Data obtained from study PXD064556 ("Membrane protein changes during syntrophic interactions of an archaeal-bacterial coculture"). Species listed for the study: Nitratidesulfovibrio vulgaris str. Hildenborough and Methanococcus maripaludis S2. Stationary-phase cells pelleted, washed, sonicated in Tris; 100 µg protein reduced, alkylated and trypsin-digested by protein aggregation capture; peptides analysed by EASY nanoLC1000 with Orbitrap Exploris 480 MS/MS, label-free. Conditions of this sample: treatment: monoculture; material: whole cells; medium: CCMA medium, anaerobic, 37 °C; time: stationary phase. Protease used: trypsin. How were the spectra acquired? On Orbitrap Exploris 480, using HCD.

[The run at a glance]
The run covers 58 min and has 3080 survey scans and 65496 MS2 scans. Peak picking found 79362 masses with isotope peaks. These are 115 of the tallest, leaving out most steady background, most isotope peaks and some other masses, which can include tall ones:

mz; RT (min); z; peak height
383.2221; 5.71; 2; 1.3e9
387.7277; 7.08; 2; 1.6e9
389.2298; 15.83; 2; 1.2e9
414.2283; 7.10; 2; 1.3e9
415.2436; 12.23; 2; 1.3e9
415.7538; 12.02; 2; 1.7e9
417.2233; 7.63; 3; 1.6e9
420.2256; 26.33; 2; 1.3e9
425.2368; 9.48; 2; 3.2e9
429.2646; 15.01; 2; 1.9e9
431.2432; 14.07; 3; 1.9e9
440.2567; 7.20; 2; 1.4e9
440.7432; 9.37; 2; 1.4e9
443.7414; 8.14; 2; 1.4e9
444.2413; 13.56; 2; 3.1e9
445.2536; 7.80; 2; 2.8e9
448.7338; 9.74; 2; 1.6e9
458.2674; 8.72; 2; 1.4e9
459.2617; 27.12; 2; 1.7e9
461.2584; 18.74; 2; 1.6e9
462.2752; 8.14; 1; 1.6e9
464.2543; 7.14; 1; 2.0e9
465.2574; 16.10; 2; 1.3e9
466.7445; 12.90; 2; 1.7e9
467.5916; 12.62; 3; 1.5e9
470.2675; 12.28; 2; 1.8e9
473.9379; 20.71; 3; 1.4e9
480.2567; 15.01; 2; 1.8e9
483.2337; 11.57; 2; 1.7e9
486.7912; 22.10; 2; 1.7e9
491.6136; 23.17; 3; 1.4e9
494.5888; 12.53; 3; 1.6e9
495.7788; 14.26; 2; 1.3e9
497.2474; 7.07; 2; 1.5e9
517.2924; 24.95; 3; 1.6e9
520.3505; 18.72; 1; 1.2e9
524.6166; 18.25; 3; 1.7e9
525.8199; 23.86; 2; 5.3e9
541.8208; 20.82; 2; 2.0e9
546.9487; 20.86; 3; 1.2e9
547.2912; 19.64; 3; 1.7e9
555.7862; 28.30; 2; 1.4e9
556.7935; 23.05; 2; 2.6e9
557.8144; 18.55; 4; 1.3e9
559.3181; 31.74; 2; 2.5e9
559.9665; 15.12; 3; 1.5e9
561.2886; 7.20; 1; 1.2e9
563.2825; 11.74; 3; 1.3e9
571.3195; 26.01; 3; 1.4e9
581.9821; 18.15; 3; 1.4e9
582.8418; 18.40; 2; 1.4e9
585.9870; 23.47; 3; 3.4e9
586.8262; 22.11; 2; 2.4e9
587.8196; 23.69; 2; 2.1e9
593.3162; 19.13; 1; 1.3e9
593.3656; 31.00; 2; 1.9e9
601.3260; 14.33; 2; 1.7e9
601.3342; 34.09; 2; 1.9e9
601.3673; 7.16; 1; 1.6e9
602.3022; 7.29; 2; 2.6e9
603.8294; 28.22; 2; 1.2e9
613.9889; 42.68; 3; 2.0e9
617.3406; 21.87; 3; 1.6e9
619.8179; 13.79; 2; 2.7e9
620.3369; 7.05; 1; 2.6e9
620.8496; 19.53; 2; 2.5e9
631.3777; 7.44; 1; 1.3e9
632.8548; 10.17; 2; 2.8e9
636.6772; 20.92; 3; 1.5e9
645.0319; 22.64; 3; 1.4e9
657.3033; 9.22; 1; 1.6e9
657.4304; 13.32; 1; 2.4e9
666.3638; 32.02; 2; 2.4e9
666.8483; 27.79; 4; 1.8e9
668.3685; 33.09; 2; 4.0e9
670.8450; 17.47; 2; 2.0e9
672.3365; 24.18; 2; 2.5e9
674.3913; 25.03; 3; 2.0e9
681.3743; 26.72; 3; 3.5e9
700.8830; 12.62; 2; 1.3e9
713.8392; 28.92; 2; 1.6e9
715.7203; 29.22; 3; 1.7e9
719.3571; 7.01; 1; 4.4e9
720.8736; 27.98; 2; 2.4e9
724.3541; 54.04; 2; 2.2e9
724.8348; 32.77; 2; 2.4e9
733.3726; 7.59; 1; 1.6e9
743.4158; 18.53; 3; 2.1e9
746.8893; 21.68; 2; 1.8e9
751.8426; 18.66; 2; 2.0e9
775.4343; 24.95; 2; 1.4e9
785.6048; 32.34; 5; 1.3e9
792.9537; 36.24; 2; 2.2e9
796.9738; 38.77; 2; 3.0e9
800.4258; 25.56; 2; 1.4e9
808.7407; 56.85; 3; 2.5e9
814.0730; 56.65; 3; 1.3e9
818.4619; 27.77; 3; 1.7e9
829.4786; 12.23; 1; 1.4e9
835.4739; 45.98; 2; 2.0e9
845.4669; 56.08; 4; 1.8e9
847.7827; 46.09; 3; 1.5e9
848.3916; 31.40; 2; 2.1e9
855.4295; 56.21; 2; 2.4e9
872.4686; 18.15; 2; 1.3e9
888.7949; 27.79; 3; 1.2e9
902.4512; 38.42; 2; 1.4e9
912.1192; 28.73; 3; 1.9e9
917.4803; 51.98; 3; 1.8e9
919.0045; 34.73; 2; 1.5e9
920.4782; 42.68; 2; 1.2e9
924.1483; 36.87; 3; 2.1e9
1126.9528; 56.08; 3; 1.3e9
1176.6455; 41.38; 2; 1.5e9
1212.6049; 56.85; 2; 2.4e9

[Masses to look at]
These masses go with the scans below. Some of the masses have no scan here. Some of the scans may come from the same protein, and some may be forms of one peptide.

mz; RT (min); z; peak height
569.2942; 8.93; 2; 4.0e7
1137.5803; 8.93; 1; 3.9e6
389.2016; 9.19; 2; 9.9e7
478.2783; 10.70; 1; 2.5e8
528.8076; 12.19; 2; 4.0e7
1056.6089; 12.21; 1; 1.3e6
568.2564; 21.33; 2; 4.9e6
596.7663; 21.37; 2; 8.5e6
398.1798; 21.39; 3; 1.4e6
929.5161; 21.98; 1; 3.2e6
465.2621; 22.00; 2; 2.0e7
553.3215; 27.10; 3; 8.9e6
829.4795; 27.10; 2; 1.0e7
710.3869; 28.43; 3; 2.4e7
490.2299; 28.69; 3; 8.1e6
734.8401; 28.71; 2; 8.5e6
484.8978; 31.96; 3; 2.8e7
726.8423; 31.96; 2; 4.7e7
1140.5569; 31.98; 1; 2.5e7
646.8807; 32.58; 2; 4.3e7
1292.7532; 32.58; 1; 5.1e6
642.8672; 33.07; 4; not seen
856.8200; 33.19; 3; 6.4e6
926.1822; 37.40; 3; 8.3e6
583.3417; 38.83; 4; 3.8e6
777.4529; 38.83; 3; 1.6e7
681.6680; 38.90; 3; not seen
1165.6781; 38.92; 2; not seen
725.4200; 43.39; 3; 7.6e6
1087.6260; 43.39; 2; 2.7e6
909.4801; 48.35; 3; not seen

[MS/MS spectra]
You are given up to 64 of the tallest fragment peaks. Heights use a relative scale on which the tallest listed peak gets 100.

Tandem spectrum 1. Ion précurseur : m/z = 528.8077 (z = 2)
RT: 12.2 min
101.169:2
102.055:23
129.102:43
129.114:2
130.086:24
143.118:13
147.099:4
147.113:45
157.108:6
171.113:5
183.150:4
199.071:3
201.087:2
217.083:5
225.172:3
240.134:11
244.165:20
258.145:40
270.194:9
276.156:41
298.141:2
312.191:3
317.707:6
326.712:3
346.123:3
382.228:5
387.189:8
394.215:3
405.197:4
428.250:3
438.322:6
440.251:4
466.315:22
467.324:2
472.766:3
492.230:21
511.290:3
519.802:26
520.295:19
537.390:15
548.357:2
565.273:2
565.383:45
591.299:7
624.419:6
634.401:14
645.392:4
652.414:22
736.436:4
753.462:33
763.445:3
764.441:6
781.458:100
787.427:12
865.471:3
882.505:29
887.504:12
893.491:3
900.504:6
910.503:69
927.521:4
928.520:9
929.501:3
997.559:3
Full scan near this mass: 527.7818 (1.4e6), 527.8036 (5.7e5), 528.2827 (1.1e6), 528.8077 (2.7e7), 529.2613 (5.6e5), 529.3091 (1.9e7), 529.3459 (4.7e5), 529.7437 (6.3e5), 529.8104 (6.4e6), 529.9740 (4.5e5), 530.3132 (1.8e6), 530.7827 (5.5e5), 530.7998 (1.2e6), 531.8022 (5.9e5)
Annotation: 147.113 (y1), 276.156 (y2), 405.197 (y3), 492.230 (y4), 591.299 (y5), 787.427 (y7), 394.215 (y7++), 900.504 (y8), 270.194 (b2), 466.315 (b4), 565.383 (b5), 652.414 (b6), 326.712 (b6++), 781.458 (b7), 910.503 (b8), 129.102 (y1-H2O), 130.086 (y1-NH3), 258.145 (y2-H2O), 387.189 (y3-H2O), 548.357 (b5-NH3), 634.401 (b6-H2O), 317.707 (b6-H2O++), 763.445 (b7-H2O), 382.228 (b7-H2O++), 129.114 (a1), 438.322 (a4), 537.390 (a5), 624.419 (a6), 753.462 (a7), 882.505 (a8), 519.802 (prec-H2O++), 520.295 (prec-NH3++), 199.071 (internal SE-H2O), 217.083 (internal SE), 346.123 (internal SEE), 102.055 (E immonium)
ID: RLPVVSEEK [99%]
Source protein: CBS domain (MMP1252, Q6LXU5)

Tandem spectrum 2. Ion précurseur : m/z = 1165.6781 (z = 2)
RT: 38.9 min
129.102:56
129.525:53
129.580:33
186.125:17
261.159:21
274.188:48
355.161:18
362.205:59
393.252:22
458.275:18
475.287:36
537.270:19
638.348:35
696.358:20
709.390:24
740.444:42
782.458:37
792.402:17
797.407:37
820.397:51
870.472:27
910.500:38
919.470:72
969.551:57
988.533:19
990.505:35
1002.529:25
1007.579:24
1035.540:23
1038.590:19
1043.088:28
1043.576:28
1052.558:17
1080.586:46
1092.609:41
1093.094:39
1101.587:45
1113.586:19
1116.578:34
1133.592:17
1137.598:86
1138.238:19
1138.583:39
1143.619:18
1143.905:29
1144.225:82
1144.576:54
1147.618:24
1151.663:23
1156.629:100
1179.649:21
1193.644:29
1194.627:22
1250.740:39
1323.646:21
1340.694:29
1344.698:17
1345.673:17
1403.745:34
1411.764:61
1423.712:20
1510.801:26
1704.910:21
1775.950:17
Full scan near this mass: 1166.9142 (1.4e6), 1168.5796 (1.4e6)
Annotation: 393.252 (y3), 696.358 (y6), 797.407 (y7), 1080.586 (y10), 1179.649 (y11), 910.500 (b8), 1038.590 (b9), 1151.663 (b10), 1250.740 (b11), 969.551 (b18++), 1043.088 (b19++), 1092.609 (b20++), 129.102 (y1-H2O)
ID: RLPVVSEEKLVGIITSTDFVK [90%]
Source protein: CBS domain (MMP1252, Q6LXU5)

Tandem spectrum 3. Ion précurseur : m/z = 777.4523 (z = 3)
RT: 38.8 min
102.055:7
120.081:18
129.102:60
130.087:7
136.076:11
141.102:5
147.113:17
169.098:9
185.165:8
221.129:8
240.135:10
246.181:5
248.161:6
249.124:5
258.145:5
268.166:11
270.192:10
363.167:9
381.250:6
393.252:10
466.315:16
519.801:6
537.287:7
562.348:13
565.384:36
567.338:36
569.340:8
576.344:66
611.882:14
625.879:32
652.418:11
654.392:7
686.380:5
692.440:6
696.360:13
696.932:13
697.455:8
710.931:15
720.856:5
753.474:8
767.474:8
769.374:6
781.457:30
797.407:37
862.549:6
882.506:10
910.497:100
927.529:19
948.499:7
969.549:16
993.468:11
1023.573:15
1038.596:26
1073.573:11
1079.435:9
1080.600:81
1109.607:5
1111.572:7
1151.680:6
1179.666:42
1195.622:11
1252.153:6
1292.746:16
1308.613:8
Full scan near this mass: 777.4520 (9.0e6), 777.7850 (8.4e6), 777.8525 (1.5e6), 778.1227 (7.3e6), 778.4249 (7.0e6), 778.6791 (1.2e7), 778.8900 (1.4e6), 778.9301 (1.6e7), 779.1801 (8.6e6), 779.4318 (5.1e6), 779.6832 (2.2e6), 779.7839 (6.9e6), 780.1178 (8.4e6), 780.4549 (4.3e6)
The same neutral mass as scan 2, at another charge and at about the same time. Shared peaks include that scan's b9, b10, b18++, y3, y6, y7, y10 and y11.
Annotation: 147.113 (y1), 246.181 (y2), 393.252 (y3), 696.360 (y6), 797.407 (y7), 1023.573 (y9), 1080.600 (y10), 1179.666 (y11), 1292.746 (y12), 270.192 (b2), 466.315 (b4), 565.384 (b5), 652.418 (b6), 781.457 (b7), 910.497 (b8), 1038.596 (b9), 519.801 (b9++), 1151.680 (b10), 576.344 (b10++), 625.879 (b11++), 654.392 (b12++), 710.931 (b13++), 767.474 (b14++), 969.549 (b18++), 129.102 (y1-H2O), 130.087 (y1-NH3), 567.338 (b10-H2O++), 882.506 (a8), 240.135 (internal EK-H2O), 258.145 (internal EK), 102.055 (E immonium), 120.081 (F immonium)
ID: RLPVVSEEKLVGIITSTDFVK [99%]
Source protein: CBS domain (MMP1252, Q6LXU5)

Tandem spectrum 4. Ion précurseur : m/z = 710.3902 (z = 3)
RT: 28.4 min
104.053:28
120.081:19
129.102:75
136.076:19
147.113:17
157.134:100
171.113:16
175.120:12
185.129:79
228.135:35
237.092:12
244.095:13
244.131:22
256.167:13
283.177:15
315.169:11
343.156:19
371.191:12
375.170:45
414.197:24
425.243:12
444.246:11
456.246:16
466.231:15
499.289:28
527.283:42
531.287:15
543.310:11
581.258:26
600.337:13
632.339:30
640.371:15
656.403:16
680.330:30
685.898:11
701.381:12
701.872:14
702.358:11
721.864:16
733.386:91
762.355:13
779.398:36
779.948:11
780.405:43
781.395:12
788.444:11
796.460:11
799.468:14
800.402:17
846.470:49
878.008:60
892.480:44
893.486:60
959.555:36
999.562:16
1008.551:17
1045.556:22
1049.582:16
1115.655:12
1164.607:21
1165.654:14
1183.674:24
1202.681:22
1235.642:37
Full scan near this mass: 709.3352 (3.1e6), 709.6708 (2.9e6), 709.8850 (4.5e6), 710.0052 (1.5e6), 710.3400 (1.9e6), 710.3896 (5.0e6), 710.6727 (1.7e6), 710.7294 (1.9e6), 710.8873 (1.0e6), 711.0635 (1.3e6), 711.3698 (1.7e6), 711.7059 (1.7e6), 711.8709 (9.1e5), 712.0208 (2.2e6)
Annotation: 175.120 (y1), 531.287 (y4), 632.339 (y5), 733.386 (y6), 846.470 (y7), 959.555 (y8), 1115.655 (y10), 1202.681 (y11), 779.948 (y14++), 878.008 (y16++), 1008.551 (y19++), 171.113 (b2), 228.135 (b3), 375.170 (b4), 781.395 (b8-H2O), 244.131 (internal SGV), 425.243 (internal PVID), 444.246 (internal IDKS), 640.371 (internal PVIDKS), 104.053 (M immonium)
ID: IGGM(ox)PVIDKSGVLITTINER [90%]
Source protein: CBS domain (MMP1252, Q6LXU5)

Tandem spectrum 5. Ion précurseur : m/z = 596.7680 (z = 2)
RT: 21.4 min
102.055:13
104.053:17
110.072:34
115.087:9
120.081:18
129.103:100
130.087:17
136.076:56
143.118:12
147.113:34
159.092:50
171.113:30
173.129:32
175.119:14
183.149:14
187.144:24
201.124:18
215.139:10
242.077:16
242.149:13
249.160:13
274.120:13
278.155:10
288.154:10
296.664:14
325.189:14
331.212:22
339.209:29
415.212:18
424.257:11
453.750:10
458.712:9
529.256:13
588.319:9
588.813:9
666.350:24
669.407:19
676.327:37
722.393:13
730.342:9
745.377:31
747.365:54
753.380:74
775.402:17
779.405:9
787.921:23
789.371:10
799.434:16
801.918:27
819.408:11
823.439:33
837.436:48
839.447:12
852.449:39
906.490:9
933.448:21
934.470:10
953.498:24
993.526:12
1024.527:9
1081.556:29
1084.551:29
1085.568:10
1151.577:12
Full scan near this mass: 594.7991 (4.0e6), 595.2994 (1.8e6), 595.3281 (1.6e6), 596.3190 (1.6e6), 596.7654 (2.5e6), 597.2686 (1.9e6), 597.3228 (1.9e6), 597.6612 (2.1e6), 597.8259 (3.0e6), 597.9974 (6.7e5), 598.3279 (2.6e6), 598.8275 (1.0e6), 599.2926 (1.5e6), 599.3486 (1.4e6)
Annotation: 147.113 (y1), 278.155 (y2), 415.212 (y3), 529.256 (y4), 676.327 (y5), 747.365 (y6), 933.448 (y7), 129.103 (y1-H2O), 130.087 (y1-NH3), 730.342 (y6-NH3), 458.712 (y7-NH3++), 242.077 (b3-H2O), 104.053 (M immonium), 110.072 (H immonium), 120.081 (F immonium), 159.092 (W immonium)
ID: GSDWAFNHMK [99%]
Source protein: CBS domain (MMP1252, Q6LXU5)

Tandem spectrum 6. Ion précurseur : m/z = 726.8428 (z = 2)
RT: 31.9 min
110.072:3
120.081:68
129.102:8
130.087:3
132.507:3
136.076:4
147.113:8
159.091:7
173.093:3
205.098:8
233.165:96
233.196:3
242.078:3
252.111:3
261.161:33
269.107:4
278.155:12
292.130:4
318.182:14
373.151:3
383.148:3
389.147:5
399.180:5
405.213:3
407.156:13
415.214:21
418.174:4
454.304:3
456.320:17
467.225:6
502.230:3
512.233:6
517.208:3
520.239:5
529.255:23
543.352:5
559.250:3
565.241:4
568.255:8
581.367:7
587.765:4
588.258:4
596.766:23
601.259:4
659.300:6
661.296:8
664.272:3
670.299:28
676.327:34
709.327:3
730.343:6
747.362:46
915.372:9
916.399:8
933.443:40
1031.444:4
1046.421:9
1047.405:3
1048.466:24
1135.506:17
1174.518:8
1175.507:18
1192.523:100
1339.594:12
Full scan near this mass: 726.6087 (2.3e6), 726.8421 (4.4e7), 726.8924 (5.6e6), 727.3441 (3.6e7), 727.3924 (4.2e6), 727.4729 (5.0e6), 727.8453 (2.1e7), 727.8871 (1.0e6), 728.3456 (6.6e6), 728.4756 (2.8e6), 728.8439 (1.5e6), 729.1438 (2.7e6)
Relative to scan 5, this peptide measures about 260.15 Da heavier. Shared peaks include scan 5's y1, y2, y3, y4, y5, y6 and y7.
Annotation: 147.113 (y1), 278.155 (y2), 415.214 (y3), 529.255 (y4), 676.327 (y5), 747.362 (y6), 933.443 (y7), 467.225 (y7++), 1048.466 (y8), 1135.506 (y9), 568.255 (y9++), 1192.523 (y10), 596.766 (y10++), 1339.594 (y11), 670.299 (y11++), 261.161 (b2), 318.182 (b3), 405.213 (b4), 520.239 (b5), 129.102 (y1-H2O), 130.087 (y1-NH3), 512.233 (y4-NH3), 659.300 (y5-NH3), 730.343 (y6-NH3), 1031.444 (y8-NH3), 559.250 (y9-H2O++), 1174.518 (y10-H2O), 587.765 (y10-H2O++), 661.296 (y11-H2O++), 502.230 (b5-H2O), 233.165 (a2), 205.098 (internal FG), 252.111 (internal NH), 269.107 (internal HM), 292.130 (internal FGS), 373.151 (internal DWA), 383.148 (internal NHM), 389.147 (internal SDW), 399.180 (internal FNH), 407.156 (internal FGSD), 110.072 (H immonium), 120.081 (F immonium), 159.091 (W immonium)
ID: LFGSDWAFNHMK [99%]
Source protein: CBS domain (MMP1252, Q6LXU5)

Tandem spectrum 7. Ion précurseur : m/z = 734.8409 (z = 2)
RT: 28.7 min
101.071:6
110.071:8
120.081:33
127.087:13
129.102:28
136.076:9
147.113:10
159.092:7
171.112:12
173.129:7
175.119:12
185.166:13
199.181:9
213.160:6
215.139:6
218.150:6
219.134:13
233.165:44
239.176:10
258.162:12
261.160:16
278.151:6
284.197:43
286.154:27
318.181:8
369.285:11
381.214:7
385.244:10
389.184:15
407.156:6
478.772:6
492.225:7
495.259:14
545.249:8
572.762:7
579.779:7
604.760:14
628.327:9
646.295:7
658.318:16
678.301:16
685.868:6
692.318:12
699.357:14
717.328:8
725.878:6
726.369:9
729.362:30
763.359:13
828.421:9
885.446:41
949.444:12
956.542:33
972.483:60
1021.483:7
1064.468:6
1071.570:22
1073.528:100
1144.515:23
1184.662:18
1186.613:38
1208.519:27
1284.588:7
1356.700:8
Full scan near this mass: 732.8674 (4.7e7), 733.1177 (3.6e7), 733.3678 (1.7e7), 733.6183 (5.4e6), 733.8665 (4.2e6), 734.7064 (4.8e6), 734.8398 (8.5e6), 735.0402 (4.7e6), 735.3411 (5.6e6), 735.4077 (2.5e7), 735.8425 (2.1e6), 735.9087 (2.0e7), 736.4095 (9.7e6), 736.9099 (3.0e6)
Against scan 6, this peptide measures about 16.00 Da heavier. Recurring here: that scan's b2, b3 and y1. Moved by the same mass: that scan's y4 to 545.249, y5 to 692.318, y6 to 763.359, y7 to 949.444, y8 to 1064.468.
Annotation: 147.113 (y1), 545.249 (y4), 692.318 (y5), 763.359 (y6), 949.444 (y7), 1064.468 (y8), 1208.519 (y10), 604.760 (y10++), 678.301 (y11++), 261.160 (b2), 318.181 (b3), 129.102 (y1-H2O), 699.357 (y6-CH4SO), 1144.515 (y10-CH4SO), 572.762 (y10-CH4SO++), 646.295 (y11-CH4SO++), 233.165 (a2), 407.156 (internal FGSD), 110.071 (H immonium), 120.081 (F immonium), 159.092 (W immonium)
ID: LFGSDWAFNHM(ox)K [99%]
Source protein: CBS domain (MMP1252, Q6LXU5)
Looks chimeric with: IGIITSGVAYNYAK (2+, m/z 735.41): 171.112 (b2), 218.150 (y2), 284.197 (b3), 381.214 (y3), 495.259 (y4), 658.318 (y5), 729.362 (y6), 828.421 (y7), 885.446 (y8), 972.483 (y9), 1073.528 (y10), 1186.613 (y11)

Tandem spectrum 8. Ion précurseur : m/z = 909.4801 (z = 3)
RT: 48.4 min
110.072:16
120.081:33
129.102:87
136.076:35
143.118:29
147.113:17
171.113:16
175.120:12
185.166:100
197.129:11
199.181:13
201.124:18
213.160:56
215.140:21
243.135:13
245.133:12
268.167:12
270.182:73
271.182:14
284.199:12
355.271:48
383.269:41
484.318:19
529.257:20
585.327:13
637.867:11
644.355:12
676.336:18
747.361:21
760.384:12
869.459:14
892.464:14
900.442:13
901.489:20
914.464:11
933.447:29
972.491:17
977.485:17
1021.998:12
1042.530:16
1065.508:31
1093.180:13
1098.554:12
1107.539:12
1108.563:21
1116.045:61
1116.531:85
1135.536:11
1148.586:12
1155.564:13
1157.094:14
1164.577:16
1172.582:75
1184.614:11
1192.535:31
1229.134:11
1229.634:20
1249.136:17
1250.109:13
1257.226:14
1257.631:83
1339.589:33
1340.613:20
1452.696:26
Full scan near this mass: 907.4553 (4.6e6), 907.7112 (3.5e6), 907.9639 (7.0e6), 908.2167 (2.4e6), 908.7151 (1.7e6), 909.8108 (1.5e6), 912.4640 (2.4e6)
Against scan 6, the neutral mass is about 1273.75 Da heavier. The peaks in common include that scan's y1, y4, y5, y6, y7, y10 and y11.
Annotation: 147.113 (y1), 529.257 (y4), 676.336 (y5), 747.361 (y6), 933.447 (y7), 1192.535 (y10), 1339.589 (y11), 1452.696 (y12), 1021.998 (y17++), 1065.508 (y18++), 1116.045 (y19++), 1172.582 (y20++), 1229.134 (y21++), 1257.631 (y22++), 213.160 (b2), 270.182 (b3), 383.269 (b4), 637.867 (b12++), 129.102 (y1-H2O), 1107.539 (y19-NH3++), 1249.136 (y22-NH3++), 185.166 (a2), 355.271 (a4), 143.118 (internal GI-CO), 171.113 (internal GI), 197.129 (internal IT-H2O), 215.140 (internal IT), 284.199 (internal GII), 110.072 (H immonium), 120.081 (F immonium), 1229.634 (y21++ M+1)
ID: LVGIITSTDFVKLFGSDWAFNHMK [99%]
Source protein: CBS domain (MMP1252, Q6LXU5)

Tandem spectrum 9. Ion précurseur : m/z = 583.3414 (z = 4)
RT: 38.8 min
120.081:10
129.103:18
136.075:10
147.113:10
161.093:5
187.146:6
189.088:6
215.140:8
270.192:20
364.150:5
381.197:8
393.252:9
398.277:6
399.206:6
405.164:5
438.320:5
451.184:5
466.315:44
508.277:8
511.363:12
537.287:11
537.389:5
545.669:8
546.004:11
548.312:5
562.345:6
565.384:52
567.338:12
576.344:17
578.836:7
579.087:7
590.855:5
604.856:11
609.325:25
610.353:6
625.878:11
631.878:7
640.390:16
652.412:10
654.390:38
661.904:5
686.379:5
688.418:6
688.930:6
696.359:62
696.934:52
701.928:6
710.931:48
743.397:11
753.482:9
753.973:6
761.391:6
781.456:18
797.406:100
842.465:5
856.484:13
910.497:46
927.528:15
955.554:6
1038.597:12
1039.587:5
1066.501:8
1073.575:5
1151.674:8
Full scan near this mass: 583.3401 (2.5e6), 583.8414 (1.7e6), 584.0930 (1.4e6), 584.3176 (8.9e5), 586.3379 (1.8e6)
The same neutral mass as scan 3, at another charge and at about the same time. Shared peaks include scan 3's b10++, b11++, b12++, b13++, y1, y3, y6 and y7.
Annotation: 147.113 (y1), 393.252 (y3), 508.277 (y4), 609.325 (y5), 696.359 (y6), 797.406 (y7), 399.206 (y7++), 270.192 (b2), 466.315 (b4), 565.384 (b5), 652.412 (b6), 781.456 (b7), 910.497 (b8), 1038.597 (b9), 1151.674 (b10), 576.344 (b10++), 625.878 (b11++), 654.390 (b12++), 710.931 (b13++), 545.669 (b15+++), 129.103 (y1-H2O), 567.338 (b10-H2O++), 701.928 (b13-H2O++), 438.320 (a4), 537.389 (a5), 578.836 (prec-H2O++++), 579.087 (prec-NH3++++), 161.093 (internal TS-CO), 187.146 (internal IT-CO), 189.088 (internal TS), 215.140 (internal IT), 364.150 (internal TDF), 398.277 (internal KLVG), 405.164 (internal TSTD), 451.184 (internal STDF), 120.081 (F immonium), 546.004 (b15+++ M+1)
ID: RLPVVSEEKLVGIITSTDFVK [99%]
Source protein: CBS domain (MMP1252, Q6LXU5)

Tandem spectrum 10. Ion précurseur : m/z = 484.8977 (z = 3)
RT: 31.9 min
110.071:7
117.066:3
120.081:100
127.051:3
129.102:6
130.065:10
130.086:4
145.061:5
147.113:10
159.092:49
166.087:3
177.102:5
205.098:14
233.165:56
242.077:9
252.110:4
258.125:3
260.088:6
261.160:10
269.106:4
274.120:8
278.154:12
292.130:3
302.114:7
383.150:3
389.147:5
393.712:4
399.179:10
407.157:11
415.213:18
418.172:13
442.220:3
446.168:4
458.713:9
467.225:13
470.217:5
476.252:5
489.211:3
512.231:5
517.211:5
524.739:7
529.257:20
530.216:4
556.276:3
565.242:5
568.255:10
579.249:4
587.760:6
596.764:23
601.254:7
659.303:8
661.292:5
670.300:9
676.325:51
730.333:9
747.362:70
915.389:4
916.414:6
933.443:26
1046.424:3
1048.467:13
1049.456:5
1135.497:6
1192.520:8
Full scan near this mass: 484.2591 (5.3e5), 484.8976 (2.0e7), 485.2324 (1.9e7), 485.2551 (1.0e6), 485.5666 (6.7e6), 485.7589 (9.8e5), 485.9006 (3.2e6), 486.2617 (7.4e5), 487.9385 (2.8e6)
Same neutral mass as scan 6, in a different charge state and at about the same time. The peaks in common include scan 6's y7, y7++, y8, y9, y9++, y10, y10++ and y11++.
Annotation: 147.113 (y1), 278.154 (y2), 415.213 (y3), 529.257 (y4), 676.325 (y5), 747.362 (y6), 933.443 (y7), 467.225 (y7++), 1048.467 (y8), 524.739 (y8++), 1135.497 (y9), 568.255 (y9++), 1192.520 (y10), 596.764 (y10++), 670.300 (y11++), 261.160 (b2), 129.102 (y1-H2O), 130.086 (y1-NH3), 512.231 (y4-NH3), 659.303 (y5-NH3), 730.333 (y6-NH3), 916.414 (y7-NH3), 458.713 (y7-NH3++), 587.760 (y10-H2O++), 661.292 (y11-H2O++), 233.165 (a2), 117.066 (internal GS-CO), 127.051 (internal GS-H2O), 145.061 (internal GS), 177.102 (internal FG-CO), 205.098 (internal FG), 242.077 (internal GSD-H2O), 252.110 (internal NH), 258.125 (internal WA), 260.088 (internal GSD), 269.106 (internal HM), 274.120 (internal DW-CO), 292.130 (internal FGS), 302.114 (internal DW), 383.150 (internal NHM), 389.147 (internal SDW), 399.179 (internal FNH), 407.157 (internal FGSD), 446.168 (internal GSDW), 470.217 (internal AFNH), 530.216 (internal FNHM), 110.071 (H immonium), 120.081 (F immonium), 159.092 (W immonium)
ID: LFGSDWAFNHMK [99%]
Source protein: CBS domain (MMP1252, Q6LXU5)

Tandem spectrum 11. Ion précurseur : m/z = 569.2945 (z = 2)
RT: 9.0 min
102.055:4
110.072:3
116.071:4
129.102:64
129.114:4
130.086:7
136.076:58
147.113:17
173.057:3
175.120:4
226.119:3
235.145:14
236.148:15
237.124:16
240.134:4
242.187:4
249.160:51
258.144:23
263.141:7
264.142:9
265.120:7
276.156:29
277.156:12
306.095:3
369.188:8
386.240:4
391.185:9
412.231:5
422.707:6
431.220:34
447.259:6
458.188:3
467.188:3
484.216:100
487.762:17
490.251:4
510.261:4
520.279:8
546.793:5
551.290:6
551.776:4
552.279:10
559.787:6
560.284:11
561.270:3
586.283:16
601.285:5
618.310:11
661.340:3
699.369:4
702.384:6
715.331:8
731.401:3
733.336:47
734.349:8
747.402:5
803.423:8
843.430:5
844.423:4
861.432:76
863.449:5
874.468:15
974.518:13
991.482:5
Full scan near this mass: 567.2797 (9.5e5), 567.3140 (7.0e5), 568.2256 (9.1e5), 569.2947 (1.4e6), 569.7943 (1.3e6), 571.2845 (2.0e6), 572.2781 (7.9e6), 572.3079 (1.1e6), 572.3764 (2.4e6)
Annotation: 147.113 (y1), 276.156 (y2), 391.185 (y3), 490.251 (y4), 618.310 (y5), 733.336 (y6), 861.432 (y7), 431.220 (y7++), 974.518 (y8), 487.762 (y8++), 277.156 (b2), 520.279 (b4), 747.402 (b6), 991.482 (b8), 129.102 (y1-H2O), 130.086 (y1-NH3), 258.144 (y2-H2O), 601.285 (y5-NH3), 715.331 (y6-H2O), 843.430 (y7-H2O), 844.423 (b7-H2O), 249.160 (a2), 560.284 (prec-H2O++), 242.187 (internal LK), 458.188 (internal DQVD), 102.055 (E immonium), 136.076 (Y immonium)
ID: YLKDQVDEK [99%]
Source protein: CBS domain (MMP1252, Q6LXU5)

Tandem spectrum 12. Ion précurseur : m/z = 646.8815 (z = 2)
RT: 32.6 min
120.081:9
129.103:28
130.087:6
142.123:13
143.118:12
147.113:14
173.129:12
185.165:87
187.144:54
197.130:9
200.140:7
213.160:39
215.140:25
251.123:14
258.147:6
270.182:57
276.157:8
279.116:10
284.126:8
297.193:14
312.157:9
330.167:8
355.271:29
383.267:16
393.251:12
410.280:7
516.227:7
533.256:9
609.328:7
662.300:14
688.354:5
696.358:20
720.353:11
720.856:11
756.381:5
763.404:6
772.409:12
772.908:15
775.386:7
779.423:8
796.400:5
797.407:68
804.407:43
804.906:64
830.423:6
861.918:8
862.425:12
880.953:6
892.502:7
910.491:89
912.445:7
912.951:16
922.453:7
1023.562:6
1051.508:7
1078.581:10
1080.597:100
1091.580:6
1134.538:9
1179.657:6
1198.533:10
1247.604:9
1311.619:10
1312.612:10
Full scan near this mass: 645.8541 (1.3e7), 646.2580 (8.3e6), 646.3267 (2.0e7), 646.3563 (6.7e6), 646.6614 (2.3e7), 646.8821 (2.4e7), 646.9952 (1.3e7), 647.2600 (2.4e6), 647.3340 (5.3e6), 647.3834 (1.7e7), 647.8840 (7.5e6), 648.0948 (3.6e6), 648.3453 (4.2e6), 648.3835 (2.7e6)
Against scan 3, this peptide measures about 1037.59 Da lighter. Shared peaks include scan 3's y1, y3, y6, y7, y10 and y11.
Annotation: 147.113 (y1), 393.251 (y3), 609.328 (y5), 696.358 (y6), 797.407 (y7), 910.491 (y8), 1080.597 (y10), 1179.657 (y11), 213.160 (b2), 270.182 (b3), 383.267 (b4), 129.103 (y1-H2O), 130.087 (y1-NH3), 185.165 (a2), 355.271 (a4), 120.081 (F immonium)
ID: LVGIITSTDFVK [99%]
Source protein: CBS domain (MMP1252, Q6LXU5)
Looks chimeric with: ITDPAKLM(ox)EFIEQEEK (3+, m/z 646.33): 215.140 (b2), 276.157 (y2), 330.167 (b3), 533.256 (y4), 662.300 (y5), 775.386 (y6), 922.453 (y7), 1198.533 (y9), 1311.619 (y10)

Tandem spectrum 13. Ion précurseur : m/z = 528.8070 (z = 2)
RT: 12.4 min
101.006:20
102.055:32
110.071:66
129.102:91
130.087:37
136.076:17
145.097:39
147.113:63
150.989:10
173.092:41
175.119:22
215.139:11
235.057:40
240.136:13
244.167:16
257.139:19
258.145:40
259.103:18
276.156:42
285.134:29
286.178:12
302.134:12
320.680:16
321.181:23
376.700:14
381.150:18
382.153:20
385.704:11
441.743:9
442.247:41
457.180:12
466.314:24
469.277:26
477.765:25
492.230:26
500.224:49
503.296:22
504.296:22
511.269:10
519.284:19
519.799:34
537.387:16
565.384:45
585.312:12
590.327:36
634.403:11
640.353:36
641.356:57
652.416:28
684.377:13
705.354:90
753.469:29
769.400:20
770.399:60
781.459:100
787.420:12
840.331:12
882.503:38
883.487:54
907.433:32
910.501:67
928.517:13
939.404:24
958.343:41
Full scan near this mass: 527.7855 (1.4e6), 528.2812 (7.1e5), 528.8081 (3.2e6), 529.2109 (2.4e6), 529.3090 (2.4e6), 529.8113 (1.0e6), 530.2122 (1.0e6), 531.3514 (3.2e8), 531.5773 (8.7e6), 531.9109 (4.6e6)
The same precursor as scan 1 and at about the same time. The peaks in common include scan 1's b5, b6, b7, b8, y1, y2, y4 and y7.
Annotation: 147.113 (y1), 276.156 (y2), 492.230 (y4), 787.420 (y7), 466.314 (b4), 565.384 (b5), 652.416 (b6), 781.459 (b7), 910.501 (b8), 129.102 (y1-H2O), 130.087 (y1-NH3), 258.145 (y2-H2O), 770.399 (y7-NH3), 385.704 (y7-NH3++), 882.503 (y8-H2O), 883.487 (y8-NH3), 442.247 (y8-NH3++), 634.403 (b6-H2O), 537.387 (a5), 753.469 (a7), 519.799 (prec-H2O++), 286.178 (internal VVS), 102.055 (E immonium)
ID: RLPVVSEEK [99%]
Source protein: CBS domain (MMP1252, Q6LXU5)

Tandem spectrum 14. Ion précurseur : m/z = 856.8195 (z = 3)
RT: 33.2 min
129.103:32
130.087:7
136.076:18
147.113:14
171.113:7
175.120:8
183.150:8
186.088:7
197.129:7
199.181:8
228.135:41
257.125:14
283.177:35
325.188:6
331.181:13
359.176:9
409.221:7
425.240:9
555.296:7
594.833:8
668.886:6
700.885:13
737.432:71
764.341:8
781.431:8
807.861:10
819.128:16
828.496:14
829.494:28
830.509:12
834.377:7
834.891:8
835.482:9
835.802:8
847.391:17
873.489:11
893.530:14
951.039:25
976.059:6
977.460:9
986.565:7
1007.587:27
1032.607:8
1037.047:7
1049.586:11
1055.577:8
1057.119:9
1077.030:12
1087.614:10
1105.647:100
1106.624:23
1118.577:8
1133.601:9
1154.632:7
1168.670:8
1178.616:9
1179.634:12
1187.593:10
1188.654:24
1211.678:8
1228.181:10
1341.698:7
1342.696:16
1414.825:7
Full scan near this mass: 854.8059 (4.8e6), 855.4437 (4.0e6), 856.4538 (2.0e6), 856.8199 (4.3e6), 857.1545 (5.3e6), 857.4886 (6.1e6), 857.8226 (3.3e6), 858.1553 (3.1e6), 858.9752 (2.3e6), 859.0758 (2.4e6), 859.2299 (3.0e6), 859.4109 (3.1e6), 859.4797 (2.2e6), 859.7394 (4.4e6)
Relative to scan 4, the neutral mass is about 439.29 Da heavier. Recurring here: scan 4's b2 and b3. Moved by the same mass, divided by the ion's charge: scan 4's y19++ to 1228.181 (y23++ here).
Annotation: 147.113 (y1), 873.489 (y7), 986.565 (y8), 1087.614 (y9), 1188.654 (y10), 594.833 (y10++), 1414.825 (y12), 829.494 (y15++), 893.530 (y16++), 951.039 (y17++), 1007.587 (y18++), 1057.119 (y19++), 1105.647 (y20++), 1228.181 (y23++), 819.128 (y23+++), 171.113 (b2), 228.135 (b3), 359.176 (b4), 555.296 (b6), 1154.632 (b12), 1211.678 (b23++), 129.103 (y1-H2O), 130.087 (y1-NH3), 331.181 (a4), 197.129 (internal PV), 425.240 (internal PVID)
ID: IGGMPVIDKSGVLITTINERDVIK [99%]
Source protein: CBS domain (MMP1252, Q6LXU5)

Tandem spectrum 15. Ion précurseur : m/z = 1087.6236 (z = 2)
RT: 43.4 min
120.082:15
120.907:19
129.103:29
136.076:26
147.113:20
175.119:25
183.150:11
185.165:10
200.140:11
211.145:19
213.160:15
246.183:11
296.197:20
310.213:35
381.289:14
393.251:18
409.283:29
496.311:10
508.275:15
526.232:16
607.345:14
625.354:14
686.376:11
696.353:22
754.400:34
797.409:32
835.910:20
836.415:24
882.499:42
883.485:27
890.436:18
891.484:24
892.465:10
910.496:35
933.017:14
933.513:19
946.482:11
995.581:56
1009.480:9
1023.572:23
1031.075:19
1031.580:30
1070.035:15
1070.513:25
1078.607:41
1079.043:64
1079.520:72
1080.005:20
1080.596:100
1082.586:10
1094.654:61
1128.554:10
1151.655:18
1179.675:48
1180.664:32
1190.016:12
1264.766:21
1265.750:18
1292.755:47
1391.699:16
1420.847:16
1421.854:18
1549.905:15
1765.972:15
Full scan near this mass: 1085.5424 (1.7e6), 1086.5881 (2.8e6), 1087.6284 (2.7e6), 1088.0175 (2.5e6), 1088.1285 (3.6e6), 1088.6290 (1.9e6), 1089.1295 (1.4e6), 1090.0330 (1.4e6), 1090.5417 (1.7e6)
Against scan 3, this peptide measures about 156.10 Da lighter. The peaks in common include that scan's y2, y3, y6, y7, y9, y10, y11 and y12. Shifted by that mass: scan 3's b4 to 310.213 (b3 here), b5 to 409.283 (b4 here), b6 to 496.311 (b5 here), b7 to 625.354 (b6 here), b8 to 754.400 (b7 here).
Annotation: 147.113 (y1), 246.183 (y2), 393.251 (y3), 508.275 (y4), 696.353 (y6), 797.409 (y7), 910.496 (y8), 1023.572 (y9), 1080.596 (y10), 1179.675 (y11), 1292.755 (y12), 1420.847 (y13), 1549.905 (y14), 1765.972 (y16), 883.485 (y16++), 933.017 (y17++), 1031.075 (y19++), 211.145 (b2), 310.213 (b3), 409.283 (b4), 496.311 (b5), 625.354 (b6), 754.400 (b7), 882.499 (b8), 995.581 (b9), 1094.654 (b10), 1151.655 (b11), 1264.766 (b12), 891.484 (b17++), 129.103 (y1-H2O), 892.465 (y8-H2O), 607.345 (b6-H2O), 183.150 (a2), 381.289 (a4), 1078.607 (prec-H2O++), 185.165 (internal LV-CO), 213.160 (internal LV), 296.197 (internal PVV), 120.082 (F immonium), 933.513 (y17++ M+1), 1031.580 (y19++ M+1), 1421.854 (y13 M+1)
ID: LPVVSEEKLVGIITSTDFVK [99%]
Source protein: CBS domain (MMP1252, Q6LXU5)

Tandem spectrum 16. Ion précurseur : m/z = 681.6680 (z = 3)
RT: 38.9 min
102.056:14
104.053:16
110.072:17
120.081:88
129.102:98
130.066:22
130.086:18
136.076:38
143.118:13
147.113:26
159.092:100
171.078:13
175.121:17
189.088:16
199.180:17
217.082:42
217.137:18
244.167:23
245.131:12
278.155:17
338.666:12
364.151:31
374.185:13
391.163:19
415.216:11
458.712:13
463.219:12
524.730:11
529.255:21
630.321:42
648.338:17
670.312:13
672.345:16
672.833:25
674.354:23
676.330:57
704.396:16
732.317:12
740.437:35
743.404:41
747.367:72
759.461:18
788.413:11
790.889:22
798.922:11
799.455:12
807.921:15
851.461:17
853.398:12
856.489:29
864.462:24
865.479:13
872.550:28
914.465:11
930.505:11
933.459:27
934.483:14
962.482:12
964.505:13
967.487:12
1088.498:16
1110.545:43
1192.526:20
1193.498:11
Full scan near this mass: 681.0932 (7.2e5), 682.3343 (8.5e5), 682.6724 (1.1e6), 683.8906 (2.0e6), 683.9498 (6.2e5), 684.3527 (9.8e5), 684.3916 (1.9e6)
Relative to scan 10, the neutral mass is about 590.31 Da heavier. Recurring here: that scan's y1, y2, y3, y4, y5, y6, y8++ and y10. Moved by the same mass: that scan's b2 to 851.461 (b7 here).
Annotation: 147.113 (y1), 278.155 (y2), 415.216 (y3), 529.255 (y4), 676.330 (y5), 338.666 (y5++), 747.367 (y6), 374.185 (y6++), 524.730 (y8++), 1192.526 (y10), 790.889 (y13++), 217.082 (b2), 364.151 (b3), 463.219 (b4), 704.396 (b6), 851.461 (b7), 1110.545 (b10), 129.102 (y1-H2O), 130.086 (y1-NH3), 458.712 (y7-NH3++), 962.482 (y16-H2O++), 189.088 (a2), 104.053 (M immonium), 110.072 (H immonium), 120.081 (F immonium), 159.092 (W immonium)
ID: TDFVKLFGSDWAFNHMK [99%]
Source protein: CBS domain (MMP1252, Q6LXU5)

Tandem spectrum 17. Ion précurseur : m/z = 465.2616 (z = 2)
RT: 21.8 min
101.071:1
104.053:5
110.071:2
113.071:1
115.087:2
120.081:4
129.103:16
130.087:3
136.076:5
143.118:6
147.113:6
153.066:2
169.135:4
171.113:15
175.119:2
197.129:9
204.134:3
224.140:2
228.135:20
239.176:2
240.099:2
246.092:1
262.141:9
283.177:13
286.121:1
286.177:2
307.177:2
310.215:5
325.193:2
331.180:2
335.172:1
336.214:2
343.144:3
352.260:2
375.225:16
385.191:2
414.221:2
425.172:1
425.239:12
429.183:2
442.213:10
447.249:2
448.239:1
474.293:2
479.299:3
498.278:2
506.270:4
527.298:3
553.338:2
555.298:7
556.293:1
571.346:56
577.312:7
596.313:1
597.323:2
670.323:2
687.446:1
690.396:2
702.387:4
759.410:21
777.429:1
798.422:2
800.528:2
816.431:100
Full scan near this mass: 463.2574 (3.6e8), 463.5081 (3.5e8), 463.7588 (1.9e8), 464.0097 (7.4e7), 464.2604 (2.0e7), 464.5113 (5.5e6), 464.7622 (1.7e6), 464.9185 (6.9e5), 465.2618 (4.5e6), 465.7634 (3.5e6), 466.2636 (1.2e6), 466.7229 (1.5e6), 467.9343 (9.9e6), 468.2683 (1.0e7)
Compared with scan 14, this peptide measures about 1638.93 Da lighter. The peaks in common include that scan's b2, b3, b6 and y1. Shifted by that mass, divided by the ion's charge: that scan's y20++ to 286.177 (y5++ here).
Annotation: 147.113 (y1), 262.141 (y2), 375.225 (y3), 474.293 (y4), 571.346 (y5), 286.177 (y5++), 702.387 (y6), 759.410 (y7), 816.431 (y8), 171.113 (b2), 228.135 (b3), 555.298 (b6), 129.103 (y1-H2O), 130.087 (y1-NH3), 553.338 (y5-H2O), 798.422 (y8-H2O), 143.118 (a2), 169.135 (internal PV-CO), 197.129 (internal PV), 246.092 (internal GGM), 286.121 (internal GMP), 310.215 (internal PVI), 343.144 (internal GGMP), 385.191 (internal GMPV), 425.239 (internal PVID), 104.053 (M immonium)
ID: IGGMPVIDK [99%]
Source protein: CBS domain (MMP1252, Q6LXU5)

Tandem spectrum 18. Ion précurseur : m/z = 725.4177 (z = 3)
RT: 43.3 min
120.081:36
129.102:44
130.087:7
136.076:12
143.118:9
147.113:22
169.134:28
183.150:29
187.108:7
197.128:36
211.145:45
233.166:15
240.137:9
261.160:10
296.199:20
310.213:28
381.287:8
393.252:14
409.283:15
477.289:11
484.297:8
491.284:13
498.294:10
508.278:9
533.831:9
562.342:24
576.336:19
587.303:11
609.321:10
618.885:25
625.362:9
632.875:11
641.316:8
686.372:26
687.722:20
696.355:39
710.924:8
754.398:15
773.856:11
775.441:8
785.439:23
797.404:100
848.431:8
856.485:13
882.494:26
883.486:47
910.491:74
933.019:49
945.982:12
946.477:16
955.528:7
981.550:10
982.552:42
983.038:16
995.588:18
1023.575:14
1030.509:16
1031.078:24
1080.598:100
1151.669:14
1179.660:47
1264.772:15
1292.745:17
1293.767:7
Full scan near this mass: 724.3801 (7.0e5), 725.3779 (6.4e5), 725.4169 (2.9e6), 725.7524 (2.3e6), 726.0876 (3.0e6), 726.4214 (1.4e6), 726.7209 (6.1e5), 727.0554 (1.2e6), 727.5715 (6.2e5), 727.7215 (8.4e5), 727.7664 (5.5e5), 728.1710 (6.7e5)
The same neutral mass as scan 15, at another charge and at about the same time. The peaks in common include that scan's y8, y9, y10, y11, y12, y16++, y17++ and y19++.
Annotation: 147.113 (y1), 393.252 (y3), 197.128 (y3++), 508.278 (y4), 609.321 (y5), 696.355 (y6), 797.404 (y7), 910.491 (y8), 1023.575 (y9), 1080.598 (y10), 1179.660 (y11), 1292.745 (y12), 710.924 (y13++), 775.441 (y14++), 883.486 (y16++), 933.019 (y17++), 982.552 (y18++), 1031.078 (y19++), 687.722 (y19+++), 211.145 (b2), 310.213 (b3), 409.283 (b4), 625.362 (b6), 754.398 (b7), 882.494 (b8), 995.588 (b9), 498.294 (b9++), 1151.669 (b11), 576.336 (b11++), 632.875 (b12++), 129.102 (y1-H2O), 130.087 (y1-NH3), 183.150 (a2), 381.287 (a4), 187.108 (internal VS), 296.199 (internal PVV), 641.316 (internal PVVSEE), 120.081 (F immonium)
ID: LPVVSEEKLVGIITSTDFVK [99%]
Source protein: CBS domain (MMP1252, Q6LXU5)

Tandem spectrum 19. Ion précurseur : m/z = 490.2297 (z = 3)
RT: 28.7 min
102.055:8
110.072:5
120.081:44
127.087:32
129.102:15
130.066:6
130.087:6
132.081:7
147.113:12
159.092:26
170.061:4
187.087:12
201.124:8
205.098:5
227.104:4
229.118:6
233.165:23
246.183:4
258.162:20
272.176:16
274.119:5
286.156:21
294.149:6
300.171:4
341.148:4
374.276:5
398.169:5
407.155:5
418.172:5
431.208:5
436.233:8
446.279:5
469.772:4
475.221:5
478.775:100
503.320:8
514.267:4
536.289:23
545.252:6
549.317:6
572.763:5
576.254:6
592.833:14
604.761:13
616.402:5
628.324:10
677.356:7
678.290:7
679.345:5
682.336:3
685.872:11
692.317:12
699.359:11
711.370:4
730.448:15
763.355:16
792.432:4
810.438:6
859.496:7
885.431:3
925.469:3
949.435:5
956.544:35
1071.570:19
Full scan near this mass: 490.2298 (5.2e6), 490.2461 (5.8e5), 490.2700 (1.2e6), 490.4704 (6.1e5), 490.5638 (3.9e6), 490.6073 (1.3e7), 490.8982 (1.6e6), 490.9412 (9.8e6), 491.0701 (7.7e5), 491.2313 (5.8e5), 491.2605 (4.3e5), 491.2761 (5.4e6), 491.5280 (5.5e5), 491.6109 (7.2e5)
Same neutral mass as scan 7, at another charge and at about the same time. Shared peaks include that scan's y1, y4, y5, y6, y7, y10++ and y11++.
Annotation: 147.113 (y1), 294.149 (y2), 431.208 (y3), 545.252 (y4), 692.317 (y5), 763.355 (y6), 949.435 (y7), 475.221 (y7++), 576.254 (y9++), 604.761 (y10++), 678.290 (y11++), 129.102 (y1-H2O), 130.087 (y1-NH3), 628.324 (y5-CH4SO), 699.359 (y6-CH4SO), 885.431 (y7-CH4SO), 572.763 (y10-CH4SO++), 300.171 (b3-H2O), 233.165 (a2), 407.155 (internal FGSD), 110.072 (H immonium), 120.081 (F immonium), 159.092 (W immonium)
ID: LFGSDWAFNHM(ox)K [99%]
Source protein: CBS domain (MMP1252, Q6LXU5)
Looks chimeric with: VWIDPENLEKVK (3+, m/z 490.61): 246.183 (y2), 286.156 (b2), 374.276 (y3), 503.320 (y4), 514.267 (b4), 616.402 (y5), 730.448 (y6), 956.544 (y8), 1071.570 (y9)

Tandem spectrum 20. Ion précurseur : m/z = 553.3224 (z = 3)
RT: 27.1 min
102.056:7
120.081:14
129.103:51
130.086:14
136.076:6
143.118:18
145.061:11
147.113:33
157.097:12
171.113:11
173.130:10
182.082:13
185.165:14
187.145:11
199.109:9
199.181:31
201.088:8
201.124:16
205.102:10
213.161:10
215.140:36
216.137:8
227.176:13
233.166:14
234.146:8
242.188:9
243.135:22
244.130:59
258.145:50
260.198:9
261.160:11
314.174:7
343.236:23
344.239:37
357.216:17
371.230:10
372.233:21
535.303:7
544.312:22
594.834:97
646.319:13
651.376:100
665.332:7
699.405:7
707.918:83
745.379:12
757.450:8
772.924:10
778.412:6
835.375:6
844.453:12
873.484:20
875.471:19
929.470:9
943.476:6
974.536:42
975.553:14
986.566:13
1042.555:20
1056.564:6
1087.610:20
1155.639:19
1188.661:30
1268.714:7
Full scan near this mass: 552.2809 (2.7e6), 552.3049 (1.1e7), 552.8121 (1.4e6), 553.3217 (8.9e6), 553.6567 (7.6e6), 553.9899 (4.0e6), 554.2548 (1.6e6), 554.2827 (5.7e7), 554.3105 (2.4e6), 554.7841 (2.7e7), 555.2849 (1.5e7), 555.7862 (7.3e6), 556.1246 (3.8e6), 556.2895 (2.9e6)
Compared with scan 14, the neutral mass is about 910.49 Da lighter. Shared peaks include scan 14's y1, y7, y8, y9, y10 and y10++.
Annotation: 147.113 (y1), 260.198 (y2), 873.484 (y7), 986.566 (y8), 1087.610 (y9), 544.312 (y9++), 1188.661 (y10), 594.834 (y10++), 651.376 (y11++), 707.918 (y12++), 757.450 (y13++), 145.061 (b2), 244.130 (b3), 357.216 (b4), 129.103 (y1-H2O), 130.086 (y1-NH3), 242.188 (y2-H2O), 535.303 (y9-H2O++), 699.405 (y12-NH3++), 216.137 (a3), 157.097 (internal GV), 185.165 (internal VL-CO), 187.145 (internal IT-CO), 199.181 (internal LI-CO), 213.161 (internal VL), 215.140 (internal IT), 227.176 (internal LI), 102.056 (E immonium)
ID: SGVLITTINERDVIK [99%]
Source protein: CBS domain (MMP1252, Q6LXU5)
Looks chimeric with: LEAEIKPVLNSMVSK (3+, m/z 553.31): 234.146 (y2), 243.135 (b2), 314.174 (b3), 665.332 (y6), 778.412 (y7), 974.536 (y9)

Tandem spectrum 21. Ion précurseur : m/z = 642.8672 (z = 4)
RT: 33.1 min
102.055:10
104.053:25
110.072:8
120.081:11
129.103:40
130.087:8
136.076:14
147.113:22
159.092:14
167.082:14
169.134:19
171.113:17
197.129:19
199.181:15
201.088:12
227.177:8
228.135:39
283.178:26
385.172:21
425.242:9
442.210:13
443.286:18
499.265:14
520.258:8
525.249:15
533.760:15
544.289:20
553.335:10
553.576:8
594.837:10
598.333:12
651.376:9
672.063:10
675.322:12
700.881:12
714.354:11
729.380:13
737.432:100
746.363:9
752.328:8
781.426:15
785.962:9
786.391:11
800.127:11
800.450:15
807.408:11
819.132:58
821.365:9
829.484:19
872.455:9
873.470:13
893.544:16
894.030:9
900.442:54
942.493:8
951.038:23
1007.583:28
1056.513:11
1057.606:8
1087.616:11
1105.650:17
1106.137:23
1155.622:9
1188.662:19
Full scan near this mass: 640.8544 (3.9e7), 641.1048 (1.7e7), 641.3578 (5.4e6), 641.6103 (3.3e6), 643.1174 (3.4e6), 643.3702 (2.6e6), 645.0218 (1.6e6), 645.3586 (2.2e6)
The same neutral mass as scan 14, in a different charge state and at about the same time. Shared peaks include that scan's y9, y10, y10++, y15++, y17++, y18++, y20++ and y23+++.
Annotation: 147.113 (y1), 873.470 (y7), 1087.616 (y9), 1188.662 (y10), 594.837 (y10++), 651.376 (y11++), 785.962 (y14++), 829.484 (y15++), 951.038 (y17++), 1007.583 (y18++), 672.063 (y18+++), 1105.650 (y20++), 737.432 (y20+++), 800.127 (y22+++), 819.132 (y23+++), 171.113 (b2), 228.135 (b3), 129.103 (y1-H2O), 130.087 (y1-NH3), 169.134 (internal PV-CO), 197.129 (internal PV), 199.181 (internal LI-CO), 227.177 (internal LI), 425.242 (internal PVID), 553.335 (internal PVIDK), 102.055 (E immonium), 104.053 (M immonium)
ID: IGGMPVIDKSGVLITTINERDVIK [99%]
Source protein: CBS domain (MMP1252, Q6LXU5)

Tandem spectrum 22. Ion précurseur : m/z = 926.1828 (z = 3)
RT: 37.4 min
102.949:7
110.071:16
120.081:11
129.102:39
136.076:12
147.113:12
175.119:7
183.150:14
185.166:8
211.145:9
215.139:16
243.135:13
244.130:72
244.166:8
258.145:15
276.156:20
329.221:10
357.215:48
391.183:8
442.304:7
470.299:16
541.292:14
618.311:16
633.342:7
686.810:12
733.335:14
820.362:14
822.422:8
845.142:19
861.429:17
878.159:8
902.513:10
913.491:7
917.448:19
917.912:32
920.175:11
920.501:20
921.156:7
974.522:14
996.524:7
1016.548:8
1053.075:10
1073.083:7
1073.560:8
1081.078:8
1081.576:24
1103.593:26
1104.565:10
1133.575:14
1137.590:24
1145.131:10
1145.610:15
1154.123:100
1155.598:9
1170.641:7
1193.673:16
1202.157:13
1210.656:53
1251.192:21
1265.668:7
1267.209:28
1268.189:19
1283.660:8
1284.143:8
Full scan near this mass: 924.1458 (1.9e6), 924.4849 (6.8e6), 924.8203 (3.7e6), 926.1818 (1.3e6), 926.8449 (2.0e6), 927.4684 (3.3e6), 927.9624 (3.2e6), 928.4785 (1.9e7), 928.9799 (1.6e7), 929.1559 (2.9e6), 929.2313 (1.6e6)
Against scan 20, this peptide measures about 1118.58 Da heavier. The peaks in common include scan 20's b3, b4 and y1. Moved by the same mass, divided by the ion's charge: that scan's y9++ to 1103.593 (y18++ here), y10++ to 1154.123 (y19++ here), y11++ to 1210.656 (y20++ here), y12++ to 1267.209 (y21++ here).
Annotation: 147.113 (y1), 276.156 (y2), 391.183 (y3), 618.311 (y5), 733.335 (y6), 861.429 (y7), 974.522 (y8), 1137.590 (y9), 1265.668 (y10), 633.342 (y10++), 996.524 (y16++), 1053.075 (y17++), 1103.593 (y18++), 1154.123 (y19++), 1210.656 (y20++), 1267.209 (y21++), 845.142 (y21+++), 878.159 (y22+++), 244.130 (b3), 357.215 (b4), 470.299 (b5), 1193.673 (b21++), 1251.192 (b22++), 129.102 (y1-H2O), 258.145 (y2-H2O), 1145.610 (y19-NH3++), 1202.157 (y20-NH3++), 329.221 (a4), 442.304 (a5), 920.175 (prec-H2O+++), 920.501 (prec-NH3+++), 215.139 (internal IT), 136.076 (Y immonium)
ID: SGVLITTINERDVIKYLKDQVDEK [99%]
Source protein: CBS domain (MMP1252, Q6LXU5)

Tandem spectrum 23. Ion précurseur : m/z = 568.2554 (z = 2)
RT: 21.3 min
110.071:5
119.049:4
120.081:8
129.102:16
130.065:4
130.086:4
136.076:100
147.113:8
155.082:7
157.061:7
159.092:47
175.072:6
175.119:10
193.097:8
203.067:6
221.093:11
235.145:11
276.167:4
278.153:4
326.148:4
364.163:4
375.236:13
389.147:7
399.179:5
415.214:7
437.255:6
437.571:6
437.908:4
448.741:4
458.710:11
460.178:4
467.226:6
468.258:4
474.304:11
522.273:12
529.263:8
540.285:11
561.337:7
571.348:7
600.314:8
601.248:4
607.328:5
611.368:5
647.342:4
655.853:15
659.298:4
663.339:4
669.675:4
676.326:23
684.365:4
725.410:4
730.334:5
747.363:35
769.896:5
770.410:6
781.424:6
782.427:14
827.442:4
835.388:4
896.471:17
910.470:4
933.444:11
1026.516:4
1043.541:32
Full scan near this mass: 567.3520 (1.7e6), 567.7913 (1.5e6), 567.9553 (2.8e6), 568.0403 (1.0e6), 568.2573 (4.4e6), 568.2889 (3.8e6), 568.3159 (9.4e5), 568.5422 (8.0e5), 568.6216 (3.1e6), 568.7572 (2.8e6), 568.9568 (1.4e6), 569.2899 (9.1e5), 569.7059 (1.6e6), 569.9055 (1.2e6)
Against scan 5, this peptide measures about 57.03 Da lighter. Recurring here: scan 5's y1, y2, y3, y5, y6 and y7.
Annotation: 147.113 (y1), 278.153 (y2), 415.214 (y3), 676.326 (y5), 747.363 (y6), 933.444 (y7), 467.226 (y7++), 203.067 (b2), 389.147 (b3), 129.102 (y1-H2O), 130.086 (y1-NH3), 659.298 (y5-NH3), 730.334 (y6-NH3), 458.710 (y7-NH3++), 175.072 (a2), 399.179 (internal FNH), 110.071 (H immonium), 120.081 (F immonium), 159.092 (W immonium)
ID: SDWAFNHMK [99%]
Source protein: CBS domain (MMP1252, Q6LXU5)

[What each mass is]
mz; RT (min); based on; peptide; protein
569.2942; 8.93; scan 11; YLKDQVDEK; CBS domain (Q6LXU5)
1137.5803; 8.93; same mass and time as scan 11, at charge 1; YLKDQVDEK; CBS domain (Q6LXU5)
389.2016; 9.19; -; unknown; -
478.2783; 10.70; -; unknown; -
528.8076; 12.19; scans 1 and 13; RLPVVSEEK; CBS domain (Q6LXU5)
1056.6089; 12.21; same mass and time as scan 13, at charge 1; RLPVVSEEK; CBS domain (Q6LXU5)
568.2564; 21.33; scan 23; SDWAFNHMK; CBS domain (Q6LXU5)
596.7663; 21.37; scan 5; GSDWAFNHMK; CBS domain (Q6LXU5)
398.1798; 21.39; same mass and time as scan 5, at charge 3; GSDWAFNHMK; CBS domain (Q6LXU5)
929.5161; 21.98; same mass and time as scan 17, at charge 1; IGGMPVIDK; CBS domain (Q6LXU5)
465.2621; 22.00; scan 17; IGGMPVIDK; CBS domain (Q6LXU5)
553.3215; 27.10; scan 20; SGVLITTINERDVIK; CBS domain (Q6LXU5)
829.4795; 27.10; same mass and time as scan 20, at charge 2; SGVLITTINERDVIK; CBS domain (Q6LXU5)
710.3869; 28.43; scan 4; IGGM(ox)PVIDKSGVLITTINER; CBS domain (Q6LXU5)
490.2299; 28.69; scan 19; LFGSDWAFNHM(ox)K; CBS domain (Q6LXU5)
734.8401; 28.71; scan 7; LFGSDWAFNHM(ox)K; CBS domain (Q6LXU5)
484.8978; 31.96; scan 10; LFGSDWAFNHMK; CBS domain (Q6LXU5)
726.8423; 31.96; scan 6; LFGSDWAFNHMK; CBS domain (Q6LXU5)
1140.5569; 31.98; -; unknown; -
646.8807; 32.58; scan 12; LVGIITSTDFVK; CBS domain (Q6LXU5)
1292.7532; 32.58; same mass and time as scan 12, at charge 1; LVGIITSTDFVK; CBS domain (Q6LXU5)
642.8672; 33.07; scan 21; IGGMPVIDKSGVLITTINERDVIK; CBS domain (Q6LXU5)
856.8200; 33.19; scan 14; IGGMPVIDKSGVLITTINERDVIK; CBS domain (Q6LXU5)
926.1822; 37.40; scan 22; SGVLITTINERDVIKYLKDQVDEK; CBS domain (Q6LXU5)
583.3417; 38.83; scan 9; RLPVVSEEKLVGIITSTDFVK; CBS domain (Q6LXU5)
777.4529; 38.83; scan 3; RLPVVSEEKLVGIITSTDFVK; CBS domain (Q6LXU5)
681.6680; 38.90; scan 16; TDFVKLFGSDWAFNHMK; CBS domain (Q6LXU5)
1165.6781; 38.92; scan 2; RLPVVSEEKLVGIITSTDFVK; CBS domain (Q6LXU5)
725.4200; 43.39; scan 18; LPVVSEEKLVGIITSTDFVK; CBS domain (Q6LXU5)
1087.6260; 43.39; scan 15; LPVVSEEKLVGIITSTDFVK; CBS domain (Q6LXU5)
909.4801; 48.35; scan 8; LVGIITSTDFVKLFGSDWAFNHMK; CBS domain (Q6LXU5)

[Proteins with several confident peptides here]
- Scans 1, 2, 3, 4, 5, 6, 7, 8, 9, 10, 11, 12, 13, 14, 15, 16, 17, 18, 19, 20, 21, 22 and 23: 15 peptides of CBS domain (MMP1252, Q6LXU5). These scans cover residues 113-145 and 179-211 of its 279 residues.